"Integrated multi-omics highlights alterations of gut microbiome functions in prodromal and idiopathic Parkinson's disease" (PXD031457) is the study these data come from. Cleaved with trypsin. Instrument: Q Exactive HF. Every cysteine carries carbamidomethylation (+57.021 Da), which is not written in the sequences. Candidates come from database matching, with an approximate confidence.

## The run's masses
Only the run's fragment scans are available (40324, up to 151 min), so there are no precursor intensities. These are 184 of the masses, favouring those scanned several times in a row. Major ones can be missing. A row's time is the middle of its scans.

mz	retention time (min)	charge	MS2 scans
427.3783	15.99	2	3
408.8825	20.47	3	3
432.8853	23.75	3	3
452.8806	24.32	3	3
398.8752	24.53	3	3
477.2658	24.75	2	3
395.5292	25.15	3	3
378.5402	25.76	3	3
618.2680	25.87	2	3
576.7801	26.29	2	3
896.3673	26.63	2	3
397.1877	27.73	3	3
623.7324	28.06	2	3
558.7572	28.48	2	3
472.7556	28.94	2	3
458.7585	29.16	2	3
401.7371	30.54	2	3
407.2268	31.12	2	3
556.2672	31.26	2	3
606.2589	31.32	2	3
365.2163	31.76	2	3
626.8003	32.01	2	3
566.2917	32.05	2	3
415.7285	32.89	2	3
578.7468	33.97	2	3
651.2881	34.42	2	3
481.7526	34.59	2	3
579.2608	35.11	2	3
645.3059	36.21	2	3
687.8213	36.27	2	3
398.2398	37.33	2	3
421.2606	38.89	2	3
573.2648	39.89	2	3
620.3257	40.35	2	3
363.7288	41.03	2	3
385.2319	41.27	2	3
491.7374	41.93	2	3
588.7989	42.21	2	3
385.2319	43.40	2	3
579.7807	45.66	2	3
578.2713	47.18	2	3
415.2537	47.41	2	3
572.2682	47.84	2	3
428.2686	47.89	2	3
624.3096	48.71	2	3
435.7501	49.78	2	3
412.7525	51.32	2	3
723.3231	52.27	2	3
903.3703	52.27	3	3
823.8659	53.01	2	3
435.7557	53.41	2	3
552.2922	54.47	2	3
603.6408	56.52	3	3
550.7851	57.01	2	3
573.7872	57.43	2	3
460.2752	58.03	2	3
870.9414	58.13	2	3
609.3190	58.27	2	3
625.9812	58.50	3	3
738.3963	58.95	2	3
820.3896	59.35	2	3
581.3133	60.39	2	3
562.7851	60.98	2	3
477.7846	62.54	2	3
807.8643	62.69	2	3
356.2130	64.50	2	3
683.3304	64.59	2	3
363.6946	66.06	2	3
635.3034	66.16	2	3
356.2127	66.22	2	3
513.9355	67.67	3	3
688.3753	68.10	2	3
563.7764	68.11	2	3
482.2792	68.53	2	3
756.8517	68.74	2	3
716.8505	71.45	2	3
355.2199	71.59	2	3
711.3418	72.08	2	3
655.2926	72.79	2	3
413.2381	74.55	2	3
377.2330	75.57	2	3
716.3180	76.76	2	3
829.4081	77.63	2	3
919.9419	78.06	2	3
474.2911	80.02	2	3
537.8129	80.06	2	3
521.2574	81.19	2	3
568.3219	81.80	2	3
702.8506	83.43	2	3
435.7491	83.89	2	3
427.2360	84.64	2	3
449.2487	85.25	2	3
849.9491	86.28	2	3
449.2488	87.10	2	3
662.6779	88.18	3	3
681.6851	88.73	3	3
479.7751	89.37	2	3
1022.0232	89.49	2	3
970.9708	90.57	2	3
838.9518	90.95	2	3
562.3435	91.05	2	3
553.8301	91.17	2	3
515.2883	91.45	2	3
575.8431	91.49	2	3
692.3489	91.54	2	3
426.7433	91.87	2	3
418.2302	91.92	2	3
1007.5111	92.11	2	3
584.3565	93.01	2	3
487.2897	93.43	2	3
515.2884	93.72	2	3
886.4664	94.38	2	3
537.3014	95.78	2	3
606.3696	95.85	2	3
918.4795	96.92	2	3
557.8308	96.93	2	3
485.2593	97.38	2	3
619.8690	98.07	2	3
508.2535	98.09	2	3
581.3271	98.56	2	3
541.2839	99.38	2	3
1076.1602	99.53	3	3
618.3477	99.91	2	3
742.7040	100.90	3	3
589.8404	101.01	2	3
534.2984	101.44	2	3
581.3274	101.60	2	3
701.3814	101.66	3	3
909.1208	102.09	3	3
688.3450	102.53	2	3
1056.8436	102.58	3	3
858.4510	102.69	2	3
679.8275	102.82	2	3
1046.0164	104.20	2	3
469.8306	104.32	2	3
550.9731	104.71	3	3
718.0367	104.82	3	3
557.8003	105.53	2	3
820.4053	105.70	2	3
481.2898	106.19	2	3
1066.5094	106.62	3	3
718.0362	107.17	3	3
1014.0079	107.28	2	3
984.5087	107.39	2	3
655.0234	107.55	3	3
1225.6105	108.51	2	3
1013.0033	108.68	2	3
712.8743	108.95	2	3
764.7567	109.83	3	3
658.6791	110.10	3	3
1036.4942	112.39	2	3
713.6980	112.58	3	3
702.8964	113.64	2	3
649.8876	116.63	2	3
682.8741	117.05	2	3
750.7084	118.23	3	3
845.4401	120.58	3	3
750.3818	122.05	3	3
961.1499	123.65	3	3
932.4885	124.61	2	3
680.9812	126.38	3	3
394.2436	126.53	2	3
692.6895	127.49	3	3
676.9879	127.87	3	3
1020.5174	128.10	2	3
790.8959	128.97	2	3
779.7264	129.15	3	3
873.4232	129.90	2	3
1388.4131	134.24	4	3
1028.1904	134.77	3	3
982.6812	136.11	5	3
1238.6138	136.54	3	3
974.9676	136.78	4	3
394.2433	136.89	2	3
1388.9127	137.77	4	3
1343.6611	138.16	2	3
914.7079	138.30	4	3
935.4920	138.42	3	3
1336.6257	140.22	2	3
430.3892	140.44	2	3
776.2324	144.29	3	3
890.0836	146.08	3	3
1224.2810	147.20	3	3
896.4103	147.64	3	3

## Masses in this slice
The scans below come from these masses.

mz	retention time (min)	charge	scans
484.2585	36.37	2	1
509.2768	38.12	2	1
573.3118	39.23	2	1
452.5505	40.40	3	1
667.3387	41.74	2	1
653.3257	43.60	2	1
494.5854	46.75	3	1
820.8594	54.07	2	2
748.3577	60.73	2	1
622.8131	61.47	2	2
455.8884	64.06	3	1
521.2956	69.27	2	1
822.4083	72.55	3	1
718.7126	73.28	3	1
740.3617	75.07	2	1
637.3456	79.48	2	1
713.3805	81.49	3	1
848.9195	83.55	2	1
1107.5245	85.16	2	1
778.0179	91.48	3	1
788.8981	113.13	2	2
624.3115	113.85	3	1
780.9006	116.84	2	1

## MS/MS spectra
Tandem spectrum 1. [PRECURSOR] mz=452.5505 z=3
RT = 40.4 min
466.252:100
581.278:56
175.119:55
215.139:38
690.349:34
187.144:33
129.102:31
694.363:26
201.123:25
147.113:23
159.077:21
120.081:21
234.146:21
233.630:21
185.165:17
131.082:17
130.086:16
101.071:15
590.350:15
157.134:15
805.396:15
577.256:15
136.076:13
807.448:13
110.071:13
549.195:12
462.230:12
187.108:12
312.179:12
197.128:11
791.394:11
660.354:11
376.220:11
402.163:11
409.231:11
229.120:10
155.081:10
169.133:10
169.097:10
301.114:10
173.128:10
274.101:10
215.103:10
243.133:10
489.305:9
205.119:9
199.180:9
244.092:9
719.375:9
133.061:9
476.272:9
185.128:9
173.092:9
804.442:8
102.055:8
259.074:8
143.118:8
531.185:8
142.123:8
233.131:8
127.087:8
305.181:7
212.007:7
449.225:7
Suggested sequence: TGDQM[Oxidation]ILDGPHR (confident)
What each peak is: y1 at 175.12, y2 at 312.18, y3 at 409.23, y3++ at 205.12, y4 at 466.25, y4++ at 233.63, y5 at 581.28, y6 at 694.36, y7 at 807.45, b2 at 159.08, b3 at 274.10, b4 at 402.16, b5 at 549.20, y4-NH3 at 449.23, b5-H2O at 531.19, a2 at 131.08, GDQ internal at 301.11, imm. Q at 101.07, imm. H at 110.07

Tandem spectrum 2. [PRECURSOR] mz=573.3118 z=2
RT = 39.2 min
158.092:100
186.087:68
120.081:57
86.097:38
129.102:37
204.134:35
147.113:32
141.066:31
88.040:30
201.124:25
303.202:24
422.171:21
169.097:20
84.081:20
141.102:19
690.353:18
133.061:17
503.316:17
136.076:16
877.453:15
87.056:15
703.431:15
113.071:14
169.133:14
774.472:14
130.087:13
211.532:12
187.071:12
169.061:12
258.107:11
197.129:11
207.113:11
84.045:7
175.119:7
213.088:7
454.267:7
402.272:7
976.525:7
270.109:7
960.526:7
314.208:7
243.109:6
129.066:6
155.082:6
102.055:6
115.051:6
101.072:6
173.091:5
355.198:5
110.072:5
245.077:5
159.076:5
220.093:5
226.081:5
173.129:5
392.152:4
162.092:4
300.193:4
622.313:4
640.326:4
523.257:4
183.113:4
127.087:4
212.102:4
Suggested sequence: NAGEATVTVVGK (confident)
What each peak is: y1 at 147.11, y2 at 204.13, y3 at 303.20, y4 at 402.27, y5 at 503.32, y7 at 703.43, y8 at 774.47, y10 at 960.53, b2 at 186.09, b3 at 243.11, y1-H2O at 129.10, y1-NH3 at 130.09, b2-NH3 at 169.06, b3-NH3 at 226.08, a1 at 87.06, a2 at 158.09, AGE internal at 258.11, VTV internal at 300.19, imm. E-H2O at 84.05, imm. K-NH3 at 84.08, imm. E at 102.06

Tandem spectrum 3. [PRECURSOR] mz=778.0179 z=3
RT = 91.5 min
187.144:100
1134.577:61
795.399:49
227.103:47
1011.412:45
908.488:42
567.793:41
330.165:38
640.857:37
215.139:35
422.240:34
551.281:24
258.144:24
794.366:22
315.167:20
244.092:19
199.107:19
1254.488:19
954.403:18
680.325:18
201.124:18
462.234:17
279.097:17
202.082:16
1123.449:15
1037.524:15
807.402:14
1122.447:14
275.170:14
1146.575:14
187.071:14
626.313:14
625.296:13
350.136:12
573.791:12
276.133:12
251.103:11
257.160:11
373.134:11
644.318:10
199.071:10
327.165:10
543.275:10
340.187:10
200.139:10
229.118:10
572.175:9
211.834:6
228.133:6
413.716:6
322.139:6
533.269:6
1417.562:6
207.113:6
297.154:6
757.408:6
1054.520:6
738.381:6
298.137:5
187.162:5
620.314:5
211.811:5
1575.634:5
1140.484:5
Suggested sequence: TLDLSNLSAYDQGCNEEFQK (tentative) / TLDLSNISAYDQGCNEEFQK (tentative)
What each peak is (first sequence): y2 at 275.17, y3 at 422.24, y4 at 551.28, y5 at 680.33, y6 at 794.37, y7 at 954.40, y8 at 1011.41, y10 at 1254.49, y11 at 1417.56, y13 at 1575.63, b2 at 215.14, b3 at 330.17, b6 at 644.32, b7 at 757.41, y2-H2O at 257.16, y2-NH3 at 258.14, y4-H2O at 533.27, y9-NH3 at 1122.45, b6-H2O at 626.31, a2 at 187.14, LSN-H2O internal at 297.15, LSN internal at 315.17, SAY internal at 322.14, AYD internal at 350.14, NEE internal at 373.13, y9-NH3 iso1 at 1123.45

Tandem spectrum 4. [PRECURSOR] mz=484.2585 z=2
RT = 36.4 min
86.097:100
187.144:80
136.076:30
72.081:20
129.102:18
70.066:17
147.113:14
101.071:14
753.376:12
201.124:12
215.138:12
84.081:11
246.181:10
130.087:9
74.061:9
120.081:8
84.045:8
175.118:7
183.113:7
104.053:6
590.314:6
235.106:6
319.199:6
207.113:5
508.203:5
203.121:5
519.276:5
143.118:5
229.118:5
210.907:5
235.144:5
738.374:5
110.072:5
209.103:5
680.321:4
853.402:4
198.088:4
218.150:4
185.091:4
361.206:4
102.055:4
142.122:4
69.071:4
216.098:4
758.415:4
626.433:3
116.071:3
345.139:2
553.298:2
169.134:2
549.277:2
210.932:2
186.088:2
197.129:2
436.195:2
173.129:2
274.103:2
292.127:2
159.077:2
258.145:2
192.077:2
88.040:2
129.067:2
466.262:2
Suggested sequence: TIYAGTDVK (fairly confident)
What each peak is: y1 at 147.11, y2 at 246.18, y3 at 361.21, y5 at 519.28, y6 at 590.31, y7 at 753.38, b2 at 215.14, y1-H2O at 129.10, y1-NH3 at 130.09, b2-H2O at 197.13, a1 at 74.06, a2 at 187.14, AG-CO internal at 101.07, AG internal at 129.07, GT internal at 159.08, YA-CO internal at 207.11, YA internal at 235.11, GTD internal at 274.10, YAG internal at 292.13, AGTD internal at 345.14, imm. V at 72.08, imm. K-NH3 at 84.08, imm. L/I at 86.10, imm. D at 88.04, imm. Y at 136.08

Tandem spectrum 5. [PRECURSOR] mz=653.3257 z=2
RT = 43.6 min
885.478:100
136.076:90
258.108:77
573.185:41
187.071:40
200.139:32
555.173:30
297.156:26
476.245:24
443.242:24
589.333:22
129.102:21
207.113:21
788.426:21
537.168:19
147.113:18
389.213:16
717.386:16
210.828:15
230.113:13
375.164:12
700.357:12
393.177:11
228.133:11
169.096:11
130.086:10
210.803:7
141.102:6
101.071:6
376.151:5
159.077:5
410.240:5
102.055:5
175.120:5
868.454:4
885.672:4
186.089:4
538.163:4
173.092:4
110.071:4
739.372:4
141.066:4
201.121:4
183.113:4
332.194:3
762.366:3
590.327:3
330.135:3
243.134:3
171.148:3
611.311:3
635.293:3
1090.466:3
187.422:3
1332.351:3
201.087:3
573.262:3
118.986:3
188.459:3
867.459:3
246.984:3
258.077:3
Suggested sequence: ADAYPAQLSGGQK (confident)
What each peak is: y1 at 147.11, y3 at 332.19, y4 at 389.21, y5 at 476.25, y6 at 589.33, y7 at 717.39, y8 at 788.43, y9 at 885.48, y9++ at 443.24, b2 at 187.07, b3 at 258.11, y1-H2O at 129.10, y1-NH3 at 130.09, y7-NH3 at 700.36, y9-H2O at 867.46, y9-NH3 at 868.45, a2 at 159.08, a3 at 230.11, PA-CO internal at 141.10, PA internal at 169.10, LS-H2O internal at 183.11, GQ internal at 186.09, LS internal at 201.12, PAQ internal at 297.16, SGGQ internal at 330.14, PAQL internal at 410.24, imm. Q at 101.07, imm. Y at 136.08, y6 iso1 at 590.33

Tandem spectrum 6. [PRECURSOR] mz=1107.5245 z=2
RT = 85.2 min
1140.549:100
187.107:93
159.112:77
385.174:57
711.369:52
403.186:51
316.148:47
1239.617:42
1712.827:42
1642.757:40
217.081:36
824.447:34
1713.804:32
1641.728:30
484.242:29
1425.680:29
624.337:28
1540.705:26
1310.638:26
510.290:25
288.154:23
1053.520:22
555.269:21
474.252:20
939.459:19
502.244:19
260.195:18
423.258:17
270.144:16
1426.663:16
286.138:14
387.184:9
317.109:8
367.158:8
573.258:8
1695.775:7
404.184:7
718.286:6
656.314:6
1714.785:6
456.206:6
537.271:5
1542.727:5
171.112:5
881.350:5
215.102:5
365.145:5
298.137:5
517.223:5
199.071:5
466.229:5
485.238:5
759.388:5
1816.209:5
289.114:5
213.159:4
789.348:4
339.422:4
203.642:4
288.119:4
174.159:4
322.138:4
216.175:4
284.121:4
Suggested sequence: SVTDVATDDAVSNDLSNSYLK (confident)
What each peak is: y2 at 260.20, y3 at 423.26, y4 at 510.29, y5 at 624.34, y6 at 711.37, y7 at 824.45, y8 at 939.46, y9 at 1053.52, y10 at 1140.55, y11 at 1239.62, y12 at 1310.64, y13 at 1425.68, y14 at 1540.71, y15 at 1641.73, b2 at 187.11, b3 at 288.15, b4 at 403.19, b5 at 502.24, b8 at 789.35, y16-NH3 at 1695.78, b3-H2O at 270.14, b4-H2O at 385.17, b5-H2O at 484.24, b6-H2O at 555.27, b7-H2O at 656.31, a2 at 159.11, a5 at 474.25, VA internal at 171.11, TD-H2O internal at 199.07, DV internal at 215.10, TD internal at 217.08, DVA internal at 286.14, ATD internal at 288.12, SNS internal at 289.11, VTD-H2O internal at 298.14, VTD internal at 316.15, SND internal at 317.11, NSY internal at 365.15, TDVA internal at 387.18, b4 iso1 at 404.18, b5-H2O iso1 at 485.24, y13 iso1 at 1426.66, y15 iso1 at 1642.76

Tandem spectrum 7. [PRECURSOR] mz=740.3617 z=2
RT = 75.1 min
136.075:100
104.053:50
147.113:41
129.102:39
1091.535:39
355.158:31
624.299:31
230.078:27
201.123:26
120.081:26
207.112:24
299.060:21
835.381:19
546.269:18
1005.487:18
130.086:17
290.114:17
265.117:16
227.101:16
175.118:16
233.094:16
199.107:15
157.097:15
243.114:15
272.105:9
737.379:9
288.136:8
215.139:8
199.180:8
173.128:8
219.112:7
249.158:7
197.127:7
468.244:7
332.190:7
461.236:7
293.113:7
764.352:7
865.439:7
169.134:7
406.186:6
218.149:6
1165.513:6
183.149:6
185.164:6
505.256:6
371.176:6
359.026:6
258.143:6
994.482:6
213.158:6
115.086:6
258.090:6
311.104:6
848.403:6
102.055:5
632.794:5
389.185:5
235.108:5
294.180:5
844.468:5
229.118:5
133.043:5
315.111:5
Suggested sequence: VGMTPEQIYENAK (confident)
What each peak is: y1 at 147.11, y2 at 218.15, y3 at 332.19, y4 at 461.24, y5 at 624.30, y6 at 737.38, y7 at 865.44, y8 at 994.48, y9 at 1091.54, y9++ at 546.27, b2 at 157.10, b3 at 288.14, b4 at 389.19, y1-NH3 at 130.09, y2-NH3 at 201.12, b4-H2O at 371.18, a2 at 129.10, TP internal at 199.11, PE internal at 227.10, MT internal at 233.09, YE-CO internal at 265.12, GMT-H2O internal at 272.11, GMT internal at 290.11, YE internal at 293.11, PEQ internal at 355.16, PEQI internal at 468.24, imm. E at 102.06, imm. M at 104.05, imm. Y at 136.08

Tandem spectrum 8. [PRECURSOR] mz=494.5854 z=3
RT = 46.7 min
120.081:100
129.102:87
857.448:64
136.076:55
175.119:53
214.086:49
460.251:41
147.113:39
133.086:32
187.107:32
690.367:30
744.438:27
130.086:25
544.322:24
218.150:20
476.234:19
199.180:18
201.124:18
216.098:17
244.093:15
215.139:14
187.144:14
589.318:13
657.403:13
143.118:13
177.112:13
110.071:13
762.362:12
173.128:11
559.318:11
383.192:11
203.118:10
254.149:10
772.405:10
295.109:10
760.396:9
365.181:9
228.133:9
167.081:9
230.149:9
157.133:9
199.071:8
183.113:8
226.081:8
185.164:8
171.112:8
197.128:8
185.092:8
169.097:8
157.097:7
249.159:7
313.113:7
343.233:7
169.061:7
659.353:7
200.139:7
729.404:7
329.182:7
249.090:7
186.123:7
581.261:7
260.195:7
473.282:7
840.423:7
Suggested sequence: FM[Oxidation]TTKPSNVGLDR (confident)
What each peak is: y1 at 175.12, y4 at 460.25, y5 at 559.32, y7 at 760.40, y8 at 857.45, b2 at 295.11, y8-NH3 at 840.42, imm. F at 120.08
Probable co-eluting peptide: NESIANIAR/2 at m/z 494.26, with b2 at 244.09, y4 at 473.28, y5 at 544.32, y6 at 657.40, y7 at 744.44

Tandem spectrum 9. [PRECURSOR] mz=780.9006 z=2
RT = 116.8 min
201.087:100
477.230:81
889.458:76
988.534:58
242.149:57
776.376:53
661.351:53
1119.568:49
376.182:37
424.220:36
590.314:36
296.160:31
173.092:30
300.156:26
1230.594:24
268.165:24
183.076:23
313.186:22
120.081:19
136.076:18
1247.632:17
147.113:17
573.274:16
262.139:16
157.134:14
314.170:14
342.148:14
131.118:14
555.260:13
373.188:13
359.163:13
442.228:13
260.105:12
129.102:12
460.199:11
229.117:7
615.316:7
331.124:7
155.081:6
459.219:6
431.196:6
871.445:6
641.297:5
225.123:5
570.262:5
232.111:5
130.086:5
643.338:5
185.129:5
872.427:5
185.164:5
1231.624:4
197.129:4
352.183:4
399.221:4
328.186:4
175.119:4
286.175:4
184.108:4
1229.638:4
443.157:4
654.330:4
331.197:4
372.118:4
Suggested sequence: EAIQMVLDALTNDK (confident)
What each peak is: y1 at 147.11, y2 at 262.14, y3 at 376.18, y4 at 477.23, y5 at 590.31, y6 at 661.35, y7 at 776.38, y8 at 889.46, y9 at 988.53, y10 at 1119.57, y11 at 1247.63, b2 at 201.09, b3 at 314.17, b4 at 442.23, b5 at 573.27, y1-H2O at 129.10, y1-NH3 at 130.09, y4-H2O at 459.22, y4-NH3 at 460.20, y6-H2O at 643.34, y8-H2O at 871.45, y8-NH3 at 872.43, y11-NH3 at 1230.59, y11-H2O++ at 615.32, b2-H2O at 183.08, b3-H2O at 296.16, b4-H2O at 424.22, b5-H2O at 555.26, b6-H2O at 654.33, a2 at 173.09, a3 at 286.18, AI-CO internal at 157.13, AI internal at 185.13, LD internal at 229.12, QM-CO internal at 232.11, IQ internal at 242.15, QM internal at 260.11, LDA internal at 300.16, AIQ internal at 313.19, VLD internal at 328.19, TND internal at 331.12, IQM internal at 373.19, VLDA internal at 399.22

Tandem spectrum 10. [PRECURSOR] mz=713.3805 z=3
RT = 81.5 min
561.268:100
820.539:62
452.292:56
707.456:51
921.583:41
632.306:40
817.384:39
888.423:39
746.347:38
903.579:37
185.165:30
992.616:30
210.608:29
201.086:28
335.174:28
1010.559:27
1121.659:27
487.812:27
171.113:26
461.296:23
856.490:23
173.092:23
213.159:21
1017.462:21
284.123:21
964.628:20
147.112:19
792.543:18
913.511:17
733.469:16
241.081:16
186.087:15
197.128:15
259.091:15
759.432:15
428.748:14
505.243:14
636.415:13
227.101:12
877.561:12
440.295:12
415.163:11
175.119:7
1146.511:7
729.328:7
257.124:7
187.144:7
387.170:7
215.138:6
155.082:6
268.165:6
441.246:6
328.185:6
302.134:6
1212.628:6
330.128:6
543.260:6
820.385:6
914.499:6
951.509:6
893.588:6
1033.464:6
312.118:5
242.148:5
Suggested sequence: AVIRPVALTAEEAANAPEGMK (confident)
What each peak is: y1 at 147.11, y3 at 335.17, y5 at 561.27, y6 at 632.31, y7 at 746.35, y8 at 817.38, y9 at 888.42, y10 at 1017.46, y11 at 1146.51, b2 at 171.11, b4 at 440.30, b6 at 636.42, b7 at 707.46, b8 at 820.54, b9 at 921.58, b9++ at 461.30, b10 at 992.62, b11 at 1121.66, y5-H2O at 543.26, y7-NH3 at 729.33, b9-H2O at 903.58, b9-H2O++ at 452.29, b10-H2O++ at 487.81, a8 at 792.54, a9 at 893.59, a10 at 964.63, TA-H2O internal at 155.08, TA internal at 173.09, VI-CO internal at 185.17, AN internal at 186.09, LT-CO internal at 187.14, PV internal at 197.13, AE internal at 201.09, VI internal at 213.16, LT internal at 215.14, PE internal at 227.10, EE-H2O internal at 241.08, AAN internal at 257.12, EE internal at 259.09, PVA internal at 268.17, PEG internal at 284.12, TAE internal at 302.13, AEE-H2O internal at 312.12, AEE internal at 330.13, PEGM internal at 415.16

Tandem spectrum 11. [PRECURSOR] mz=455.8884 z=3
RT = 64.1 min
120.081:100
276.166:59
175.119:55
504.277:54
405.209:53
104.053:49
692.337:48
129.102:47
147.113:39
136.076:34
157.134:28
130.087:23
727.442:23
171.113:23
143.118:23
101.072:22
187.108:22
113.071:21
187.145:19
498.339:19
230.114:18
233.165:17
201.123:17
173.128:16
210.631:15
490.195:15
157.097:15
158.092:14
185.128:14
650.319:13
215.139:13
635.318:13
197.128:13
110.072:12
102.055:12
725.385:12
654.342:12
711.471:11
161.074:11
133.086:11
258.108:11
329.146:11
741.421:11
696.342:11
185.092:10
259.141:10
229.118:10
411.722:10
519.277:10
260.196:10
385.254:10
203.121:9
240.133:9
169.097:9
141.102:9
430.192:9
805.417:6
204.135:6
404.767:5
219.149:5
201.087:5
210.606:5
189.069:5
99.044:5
Suggested sequence: MTQEALGMVETR (confident)
What each peak is: y1 at 175.12, y2 at 276.17, y3 at 405.21, y4 at 504.28, y5 at 635.32, y6 at 692.34, y7 at 805.42, b4 at 490.20, y1-NH3 at 158.09, y2-NH3 at 259.14, QEA internal at 329.15, TQEA internal at 430.19, imm. Q at 101.07, imm. E at 102.06, imm. M at 104.05

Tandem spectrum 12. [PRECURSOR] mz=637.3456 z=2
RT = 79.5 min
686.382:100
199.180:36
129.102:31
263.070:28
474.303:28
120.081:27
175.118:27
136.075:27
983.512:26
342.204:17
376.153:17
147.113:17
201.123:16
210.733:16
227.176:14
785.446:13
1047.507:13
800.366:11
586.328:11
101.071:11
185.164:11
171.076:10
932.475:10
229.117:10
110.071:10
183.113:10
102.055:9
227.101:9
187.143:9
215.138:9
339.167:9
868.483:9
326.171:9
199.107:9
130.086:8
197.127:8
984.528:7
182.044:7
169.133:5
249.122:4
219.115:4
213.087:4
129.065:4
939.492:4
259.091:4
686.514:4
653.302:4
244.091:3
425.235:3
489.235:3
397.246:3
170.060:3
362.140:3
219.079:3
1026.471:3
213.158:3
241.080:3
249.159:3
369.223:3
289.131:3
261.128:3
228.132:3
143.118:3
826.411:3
Suggested sequence: ILDM[Oxidation]VPDIVSR (confident)
What each peak is: y1 at 175.12, y4 at 474.30, y6 at 686.38, y7 at 785.45, y8 at 932.48, y9 at 1047.51, b2 at 227.18, b3 at 342.20, b4 at 489.24, b7 at 800.37, y8-CH4SO at 868.48, y9-CH4SO at 983.51, b4-CH4SO at 425.24, a2 at 199.18, PDI internal at 326.17, DM[Oxidation]V internal at 362.14, LDM[Oxidation] internal at 376.15, y9-CH4SO iso1 at 984.53

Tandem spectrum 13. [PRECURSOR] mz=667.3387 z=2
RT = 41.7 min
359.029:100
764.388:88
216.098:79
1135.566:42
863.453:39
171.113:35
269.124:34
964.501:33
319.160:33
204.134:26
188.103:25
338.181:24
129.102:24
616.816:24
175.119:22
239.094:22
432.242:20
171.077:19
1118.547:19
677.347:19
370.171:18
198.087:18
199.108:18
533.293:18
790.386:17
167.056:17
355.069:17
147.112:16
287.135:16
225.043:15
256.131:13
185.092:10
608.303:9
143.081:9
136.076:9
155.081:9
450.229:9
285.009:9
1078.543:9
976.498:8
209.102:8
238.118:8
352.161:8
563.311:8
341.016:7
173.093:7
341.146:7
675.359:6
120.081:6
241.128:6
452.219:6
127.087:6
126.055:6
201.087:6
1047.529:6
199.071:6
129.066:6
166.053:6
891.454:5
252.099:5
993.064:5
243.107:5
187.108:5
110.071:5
Suggested sequence: TPGNTVSNLSSTR (confident)
What each peak is: y1 at 175.12, y4 at 450.23, y5 at 563.31, y6 at 677.35, y7 at 764.39, y8 at 863.45, y9 at 964.50, y10 at 1078.54, y11 at 1135.57, y12++ at 616.82, b2 at 199.11, b3 at 256.13, b4 at 370.17, y11-NH3 at 1118.55, y12-NH3++ at 608.30, b3-H2O at 238.12, b4-H2O at 352.16, a2 at 171.11, PGN internal at 269.12

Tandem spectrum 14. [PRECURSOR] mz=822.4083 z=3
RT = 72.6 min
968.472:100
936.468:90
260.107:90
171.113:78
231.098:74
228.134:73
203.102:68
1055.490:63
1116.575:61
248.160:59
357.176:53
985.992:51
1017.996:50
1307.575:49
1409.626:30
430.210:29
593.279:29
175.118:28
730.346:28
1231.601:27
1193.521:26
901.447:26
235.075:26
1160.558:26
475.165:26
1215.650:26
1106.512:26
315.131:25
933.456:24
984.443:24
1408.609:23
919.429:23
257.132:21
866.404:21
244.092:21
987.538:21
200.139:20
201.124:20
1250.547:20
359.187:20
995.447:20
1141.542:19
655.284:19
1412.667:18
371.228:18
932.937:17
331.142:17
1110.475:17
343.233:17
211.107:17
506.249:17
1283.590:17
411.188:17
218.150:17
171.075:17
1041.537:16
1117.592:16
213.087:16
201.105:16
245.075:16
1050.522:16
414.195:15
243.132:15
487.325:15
Suggested sequence: VAMQVAAM[Oxidation]RPVALDESSVSEETK via the M+1 peak (fairly confident) / VAMQVAAMRP[Oxidation]VALDESSVSEETK via the M+1 peak (doubtful)
What each peak is (first sequence): y2 at 248.16, y4 at 506.25, y5 at 593.28, y8 at 866.40, y9 at 995.45, y10 at 1110.48, y17++ at 932.94, y18++ at 968.47, y19++ at 1018.00, b2 at 171.11, b4 at 430.21, b18++ at 936.47, y3-H2O at 359.19, y19-CH4SO++ at 985.99, AMQ internal at 331.14

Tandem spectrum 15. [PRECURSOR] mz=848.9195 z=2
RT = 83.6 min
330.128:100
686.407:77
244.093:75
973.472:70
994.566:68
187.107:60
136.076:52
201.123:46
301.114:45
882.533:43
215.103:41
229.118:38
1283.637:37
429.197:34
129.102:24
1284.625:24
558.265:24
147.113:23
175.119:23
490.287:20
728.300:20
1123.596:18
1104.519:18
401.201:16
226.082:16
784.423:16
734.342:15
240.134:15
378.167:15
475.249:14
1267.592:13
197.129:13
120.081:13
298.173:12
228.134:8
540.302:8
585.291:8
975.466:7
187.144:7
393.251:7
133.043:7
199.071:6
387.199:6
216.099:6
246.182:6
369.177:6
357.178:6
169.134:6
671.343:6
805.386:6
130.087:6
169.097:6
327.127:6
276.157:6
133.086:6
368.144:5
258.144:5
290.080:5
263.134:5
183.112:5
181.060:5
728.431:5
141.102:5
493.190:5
Suggested sequence: NEGICEPILLGNPDR (confident)
What each peak is: y1 at 175.12, y3 at 387.20, y5 at 558.27, y6 at 671.34, y7 at 784.42, y9 at 994.57, y10 at 1123.60, y11 at 1283.64, b2 at 244.09, b3 at 301.11, b2-H2O at 226.08, a2 at 216.10, NPD internal at 327.13, imm. C(cam) at 133.04, y11 iso1 at 1284.63

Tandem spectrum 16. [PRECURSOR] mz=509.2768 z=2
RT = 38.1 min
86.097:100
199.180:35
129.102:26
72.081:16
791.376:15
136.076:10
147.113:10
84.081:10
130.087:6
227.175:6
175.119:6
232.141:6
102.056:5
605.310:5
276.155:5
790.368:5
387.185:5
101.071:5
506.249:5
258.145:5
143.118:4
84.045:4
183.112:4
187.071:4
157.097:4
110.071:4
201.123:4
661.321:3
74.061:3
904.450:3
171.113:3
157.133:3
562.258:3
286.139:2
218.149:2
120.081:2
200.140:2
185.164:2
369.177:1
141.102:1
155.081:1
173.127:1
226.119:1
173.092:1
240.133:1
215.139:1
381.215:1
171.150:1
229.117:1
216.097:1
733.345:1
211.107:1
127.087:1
Suggested sequence: IIGEVTEEK (fairly confident)
What each peak is: y1 at 147.11, y2 at 276.16, y4 at 506.25, y5 at 605.31, y7 at 791.38, y8 at 904.45, b2 at 227.18, y1-H2O at 129.10, y1-NH3 at 130.09, y2-H2O at 258.15, y3-H2O at 387.19, a2 at 199.18, IG-CO internal at 143.12, IG internal at 171.11, VT-CO internal at 173.13, VT-H2O internal at 183.11, GE internal at 187.07, VT internal at 201.12, EV-H2O internal at 211.11, EV internal at 229.12, GEV internal at 286.14, imm. V at 72.08, imm. T at 74.06, imm. E-H2O at 84.05, imm. K-NH3 at 84.08, imm. L/I at 86.10, imm. E at 102.06

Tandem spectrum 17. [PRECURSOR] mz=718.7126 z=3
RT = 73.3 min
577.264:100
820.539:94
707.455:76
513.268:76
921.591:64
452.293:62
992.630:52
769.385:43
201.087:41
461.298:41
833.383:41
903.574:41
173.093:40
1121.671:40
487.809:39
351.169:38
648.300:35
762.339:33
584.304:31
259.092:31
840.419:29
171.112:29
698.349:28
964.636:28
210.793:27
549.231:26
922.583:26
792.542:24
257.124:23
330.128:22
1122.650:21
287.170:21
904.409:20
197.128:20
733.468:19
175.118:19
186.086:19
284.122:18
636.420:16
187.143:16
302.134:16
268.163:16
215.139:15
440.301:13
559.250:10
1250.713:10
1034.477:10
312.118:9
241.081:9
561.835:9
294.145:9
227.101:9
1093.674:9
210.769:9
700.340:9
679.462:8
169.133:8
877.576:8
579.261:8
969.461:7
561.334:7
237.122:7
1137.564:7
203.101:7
Relative to scan 10, this peptide measures about 16.00 Da heavier. The peaks in common include scan 10's b4, b6, b7, b8, b9, b9++, b10 and b11. Shifted by that mass: scan 10's y3 to 351.17, y5 to 577.26, y6 to 648.30, y7 to 762.34, y8 to 833.38.
Suggested sequence: AVIRPVALTAEEAANAPEGM[Oxidation]K (confident)
What each peak is: y2 at 294.15, y3 at 351.17, y5 at 577.26, y6 at 648.30, y7 at 762.34, y8 at 833.38, y9 at 904.41, b2 at 171.11, b4 at 440.30, b6 at 636.42, b7 at 707.46, b8 at 820.54, b9 at 921.59, b9++ at 461.30, b10 at 992.63, b11 at 1121.67, b11++ at 561.33, b12 at 1250.71, y3-CH4SO at 287.17, y5-CH4SO at 513.27, y5-H2O at 559.25, y6-CH4SO at 584.30, y7-CH4SO at 698.35, y8-CH4SO at 769.39, y9-CH4SO at 840.42, y10-CH4SO at 969.46, b9-H2O at 903.57, b9-H2O++ at 452.29, b10-H2O++ at 487.81, a7 at 679.46, a8 at 792.54, a10 at 964.64, a11 at 1093.67, PV-CO internal at 169.13, TA internal at 173.09, AN internal at 186.09, LT-CO internal at 187.14, PV internal at 197.13, AE internal at 201.09, LT internal at 215.14, PE internal at 227.10, EE-H2O internal at 241.08, AAN internal at 257.12, EE internal at 259.09, PVA internal at 268.16, PEG internal at 284.12, TAE internal at 302.13, AEE-H2O internal at 312.12, AEE internal at 330.13, b11++ iso1 at 561.84, b9 iso1 at 922.58

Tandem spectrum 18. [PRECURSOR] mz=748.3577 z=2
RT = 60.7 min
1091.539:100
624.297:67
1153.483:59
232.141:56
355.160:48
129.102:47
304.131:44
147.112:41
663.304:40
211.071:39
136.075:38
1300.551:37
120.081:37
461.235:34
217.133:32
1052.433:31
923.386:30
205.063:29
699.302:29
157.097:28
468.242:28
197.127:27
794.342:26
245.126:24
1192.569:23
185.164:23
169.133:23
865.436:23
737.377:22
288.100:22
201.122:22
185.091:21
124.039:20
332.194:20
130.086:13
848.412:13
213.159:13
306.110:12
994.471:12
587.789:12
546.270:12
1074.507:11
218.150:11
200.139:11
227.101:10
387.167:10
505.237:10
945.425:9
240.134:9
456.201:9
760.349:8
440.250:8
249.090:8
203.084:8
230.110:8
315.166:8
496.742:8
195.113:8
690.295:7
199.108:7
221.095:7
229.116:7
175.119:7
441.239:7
Against scan 7, this peptide measures about 15.99 Da heavier. Shared peaks include that scan's y3, y4, y5, y6, y7, y8, y9 and y9++. Shifted by that mass: that scan's b3 to 304.13.
Suggested sequence: VGM[Oxidation]TPEQIYENAK (confident)
What each peak is: y1 at 147.11, y2 at 218.15, y3 at 332.19, y4 at 461.24, y5 at 624.30, y6 at 737.38, y7 at 865.44, y8 at 994.47, y9 at 1091.54, y9++ at 546.27, y10 at 1192.57, b2 at 157.10, b3 at 304.13, y1-NH3 at 130.09, y2-H2O at 200.14, y2-NH3 at 201.12, y3-NH3 at 315.17, y7-NH3 at 848.41, y9-NH3 at 1074.51, y10-H2O++ at 587.79, y12-NH3++ at 690.30, b3-CH4SO at 240.13, b4-H2O at 387.17, a2 at 129.10, TP internal at 199.11, GM[Oxidation] internal at 205.06, M[Oxidation]T-CO internal at 221.10, PE internal at 227.10, M[Oxidation]T internal at 249.09, GM[Oxidation]T-H2O internal at 288.10, GM[Oxidation]T internal at 306.11, PEQ internal at 355.16, TPEQ internal at 456.20, PEQI internal at 468.24, PEQIYE internal at 760.35, imm. Y at 136.08

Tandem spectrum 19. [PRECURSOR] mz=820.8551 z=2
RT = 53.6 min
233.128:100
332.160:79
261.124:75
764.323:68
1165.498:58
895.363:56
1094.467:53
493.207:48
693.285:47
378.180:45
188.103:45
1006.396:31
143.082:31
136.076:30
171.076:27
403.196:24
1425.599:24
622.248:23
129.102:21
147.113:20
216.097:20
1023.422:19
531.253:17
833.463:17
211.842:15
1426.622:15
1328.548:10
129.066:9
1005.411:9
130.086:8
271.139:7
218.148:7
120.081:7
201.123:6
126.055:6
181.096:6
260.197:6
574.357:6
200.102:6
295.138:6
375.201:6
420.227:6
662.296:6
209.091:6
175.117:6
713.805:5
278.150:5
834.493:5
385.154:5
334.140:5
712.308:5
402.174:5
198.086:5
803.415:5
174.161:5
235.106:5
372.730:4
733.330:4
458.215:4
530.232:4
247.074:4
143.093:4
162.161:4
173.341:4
Suggested sequence: NTPYAAQMAAEDCAK (confident)
What each peak is: y1 at 147.11, y2 at 218.15, y3 at 378.18, y4 at 493.21, y5 at 622.25, y6 at 693.29, y7 at 764.32, y8 at 895.36, y9 at 1023.42, y10 at 1094.47, y11 at 1165.50, y12 at 1328.55, y13 at 1425.60, b2 at 216.10, y1-H2O at 129.10, y1-NH3 at 130.09, y2-NH3 at 201.12, y9-H2O at 1005.41, y9-NH3 at 1006.40, b2-H2O at 198.09, b3-H2O at 295.14, a2 at 188.10, AA internal at 143.08, AQ internal at 200.10, PY-CO internal at 233.13, YA internal at 235.11, PY internal at 261.12, AAQ internal at 271.14, PYA internal at 332.16, AAQM internal at 402.17, PYAA internal at 403.20, PYAAQ internal at 531.25, PYAAQM internal at 662.30, imm. Y at 136.08, y13 iso1 at 1426.62

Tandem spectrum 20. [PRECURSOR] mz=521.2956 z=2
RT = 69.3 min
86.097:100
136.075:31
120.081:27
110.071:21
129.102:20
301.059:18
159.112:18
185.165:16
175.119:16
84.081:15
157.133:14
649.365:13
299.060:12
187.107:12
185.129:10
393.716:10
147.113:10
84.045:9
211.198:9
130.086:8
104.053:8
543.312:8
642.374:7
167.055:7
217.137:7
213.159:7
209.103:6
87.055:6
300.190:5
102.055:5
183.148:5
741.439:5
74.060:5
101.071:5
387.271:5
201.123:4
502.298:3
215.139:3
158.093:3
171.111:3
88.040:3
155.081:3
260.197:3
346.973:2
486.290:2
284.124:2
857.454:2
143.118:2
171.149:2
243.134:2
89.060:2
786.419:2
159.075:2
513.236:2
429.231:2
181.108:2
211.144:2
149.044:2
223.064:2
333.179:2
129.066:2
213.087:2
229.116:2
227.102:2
Suggested sequence: ALAHFDLVR (confident)
What each peak is: y1 at 175.12, y3 at 387.27, y4 at 502.30, y5 at 649.37, y6 at 786.42, y6++ at 393.72, y7 at 857.45, y7++ at 429.23, b2 at 185.13, y1-NH3 at 158.09, a2 at 157.13, AH-CO internal at 181.11, LV-CO internal at 185.17, DL-CO internal at 201.12, AH internal at 209.10, LV internal at 213.16, DL internal at 229.12, imm. L/I at 86.10, imm. D at 88.04, imm. H at 110.07, imm. F at 120.08
Probable co-eluting peptide: SVIVVGPELK/2 at m/z 520.82, with y1 at 147.11, b2 at 187.11, y2 at 260.20, b3 at 300.19, y4 at 486.29, y5 at 543.31, y6 at 642.37, y7 at 741.44

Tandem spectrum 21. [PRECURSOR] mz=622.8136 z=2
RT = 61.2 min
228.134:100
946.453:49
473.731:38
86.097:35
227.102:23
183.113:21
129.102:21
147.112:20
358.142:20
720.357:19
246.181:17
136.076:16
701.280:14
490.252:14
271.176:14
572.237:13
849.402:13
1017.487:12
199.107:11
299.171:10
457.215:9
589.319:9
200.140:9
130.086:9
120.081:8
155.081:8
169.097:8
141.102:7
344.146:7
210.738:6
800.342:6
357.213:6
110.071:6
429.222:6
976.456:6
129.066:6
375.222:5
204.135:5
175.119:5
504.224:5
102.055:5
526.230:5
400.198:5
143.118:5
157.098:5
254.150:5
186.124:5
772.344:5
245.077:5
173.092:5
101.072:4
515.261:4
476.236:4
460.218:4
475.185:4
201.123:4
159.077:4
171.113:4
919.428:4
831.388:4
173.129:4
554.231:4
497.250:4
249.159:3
Suggested sequence: AGVAPEMVDEVK (confident)
What each peak is: y1 at 147.11, y2 at 246.18, y3 at 375.22, y4 at 490.25, y5 at 589.32, y6 at 720.36, y7 at 849.40, y8 at 946.45, y8++ at 473.73, y9 at 1017.49, b2 at 129.07, b3 at 228.13, b4 at 299.17, y1-H2O at 129.10, y1-NH3 at 130.09, y3-H2O at 357.21, y7-H2O at 831.39, a2 at 101.07, a3 at 200.14, a4 at 271.18, AP-CO internal at 141.10, VA-CO internal at 143.12, GV internal at 157.10, AP internal at 169.10, VA internal at 171.11, PE-CO internal at 199.11, PE internal at 227.10, DE internal at 245.08, VDE internal at 344.15, PEM internal at 358.14, PEMV internal at 457.22, EMVD internal at 475.19, PEMVD internal at 572.24, PEMVDE internal at 701.28, imm. E at 102.06

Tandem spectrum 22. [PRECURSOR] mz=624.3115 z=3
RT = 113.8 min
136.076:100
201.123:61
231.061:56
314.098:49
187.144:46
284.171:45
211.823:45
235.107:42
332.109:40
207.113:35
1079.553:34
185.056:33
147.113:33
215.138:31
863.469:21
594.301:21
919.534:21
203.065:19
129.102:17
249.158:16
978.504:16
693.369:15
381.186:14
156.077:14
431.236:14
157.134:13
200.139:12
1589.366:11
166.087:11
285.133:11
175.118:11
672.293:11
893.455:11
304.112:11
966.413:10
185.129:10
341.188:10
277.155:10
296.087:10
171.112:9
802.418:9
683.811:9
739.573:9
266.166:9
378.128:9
Suggested sequence: DDTLYALTDGIVYFHK (confident)
What each peak is: y1 at 147.11, y2 at 284.17, y3 at 431.24, y4 at 594.30, y5 at 693.37, y7 at 863.47, y8 at 978.50, y9 at 1079.55, b2 at 231.06, b3 at 332.11, y1-H2O at 129.10, y2-H2O at 266.17, b3-H2O at 314.10, a2 at 203.07, a3 at 304.11, AL-CO internal at 157.13, GI internal at 171.11, AL internal at 185.13, TL-CO internal at 187.14, YA-CO internal at 207.11, TL internal at 215.14, YA internal at 235.11, LY-CO internal at 249.16, LY internal at 277.16, FH internal at 285.13, imm. Y at 136.08

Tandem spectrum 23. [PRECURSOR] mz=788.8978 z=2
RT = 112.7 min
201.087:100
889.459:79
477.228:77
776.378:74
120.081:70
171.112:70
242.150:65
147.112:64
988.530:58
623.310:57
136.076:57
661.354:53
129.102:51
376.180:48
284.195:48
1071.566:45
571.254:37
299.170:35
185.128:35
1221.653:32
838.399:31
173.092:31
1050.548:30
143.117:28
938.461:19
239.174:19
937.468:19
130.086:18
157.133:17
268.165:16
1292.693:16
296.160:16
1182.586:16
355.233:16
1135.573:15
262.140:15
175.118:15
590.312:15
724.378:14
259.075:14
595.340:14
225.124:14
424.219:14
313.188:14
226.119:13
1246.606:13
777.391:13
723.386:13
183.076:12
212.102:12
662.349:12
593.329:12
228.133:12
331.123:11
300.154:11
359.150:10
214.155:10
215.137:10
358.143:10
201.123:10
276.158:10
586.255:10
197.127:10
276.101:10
Compared with scan 9, the neutral mass is about 15.99 Da heavier. Shared peaks include that scan's y2, y3, y4, y5, y6, y7, y8 and y9. Shifted by that mass: that scan's y10 to 1135.57.
Suggested sequence: EAIQM[Oxidation]VLDALTNDK (confident)
What each peak is: y1 at 147.11, y2 at 262.14, y3 at 376.18, y4 at 477.23, y5 at 590.31, y6 at 661.35, y7 at 776.38, y8 at 889.46, y9 at 988.53, y10 at 1135.57, y13++ at 724.38, b2 at 201.09, y1-H2O at 129.10, y1-NH3 at 130.09, y3-NH3 at 359.15, y10-CH4SO at 1071.57, y11-NH3 at 1246.61, y11-H2O++ at 623.31, b2-H2O at 183.08, b3-H2O at 296.16, b4-H2O at 424.22, b5-H2O at 571.25, a2 at 173.09, AI-CO internal at 157.13, AI internal at 185.13, LT-H2O internal at 197.13, IQ-CO internal at 214.16, LT internal at 215.14, IQ internal at 242.15, QM[Oxidation] internal at 276.10, LDA internal at 300.15, AIQ internal at 313.19, TND internal at 331.12, y6 iso1 at 662.35, y7 iso1 at 777.39

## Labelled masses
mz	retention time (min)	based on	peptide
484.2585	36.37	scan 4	TIYAGTDVK
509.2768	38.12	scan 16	IIGEVTEEK
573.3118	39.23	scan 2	NAGEATVTVVGK
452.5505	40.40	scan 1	TGDQM[Oxidation]ILDGPHR
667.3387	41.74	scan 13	TPGNTVSNLSSTR
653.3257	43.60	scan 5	ADAYPAQLSGGQK
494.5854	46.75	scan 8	FM[Oxidation]TTKPSNVGLDR
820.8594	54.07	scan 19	NTPYAAQMAAEDCAK
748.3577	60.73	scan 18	VGM[Oxidation]TPEQIYENAK
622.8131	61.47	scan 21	AGVAPEMVDEVK
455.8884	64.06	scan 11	MTQEALGMVETR
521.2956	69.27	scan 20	ALAHFDLVR
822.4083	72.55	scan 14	VAMQVAAM[Oxidation]RPVALDESSVSEETK via the M+1 peak (site uncertain)
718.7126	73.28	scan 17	AVIRPVALTAEEAANAPEGM[Oxidation]K
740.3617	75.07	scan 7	VGMTPEQIYENAK
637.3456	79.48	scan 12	ILDM[Oxidation]VPDIVSR
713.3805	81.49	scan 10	AVIRPVALTAEEAANAPEGMK
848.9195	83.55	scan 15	NEGICEPILLGNPDR
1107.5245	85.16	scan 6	SVTDVATDDAVSNDLSNSYLK
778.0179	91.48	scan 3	TLDLSNLSAYDQGCNEEFQK (I or L uncertain)
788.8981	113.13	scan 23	EAIQM[Oxidation]VLDALTNDK
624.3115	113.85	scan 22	DDTLYALTDGIVYFHK
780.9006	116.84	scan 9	EAIQMVLDALTNDK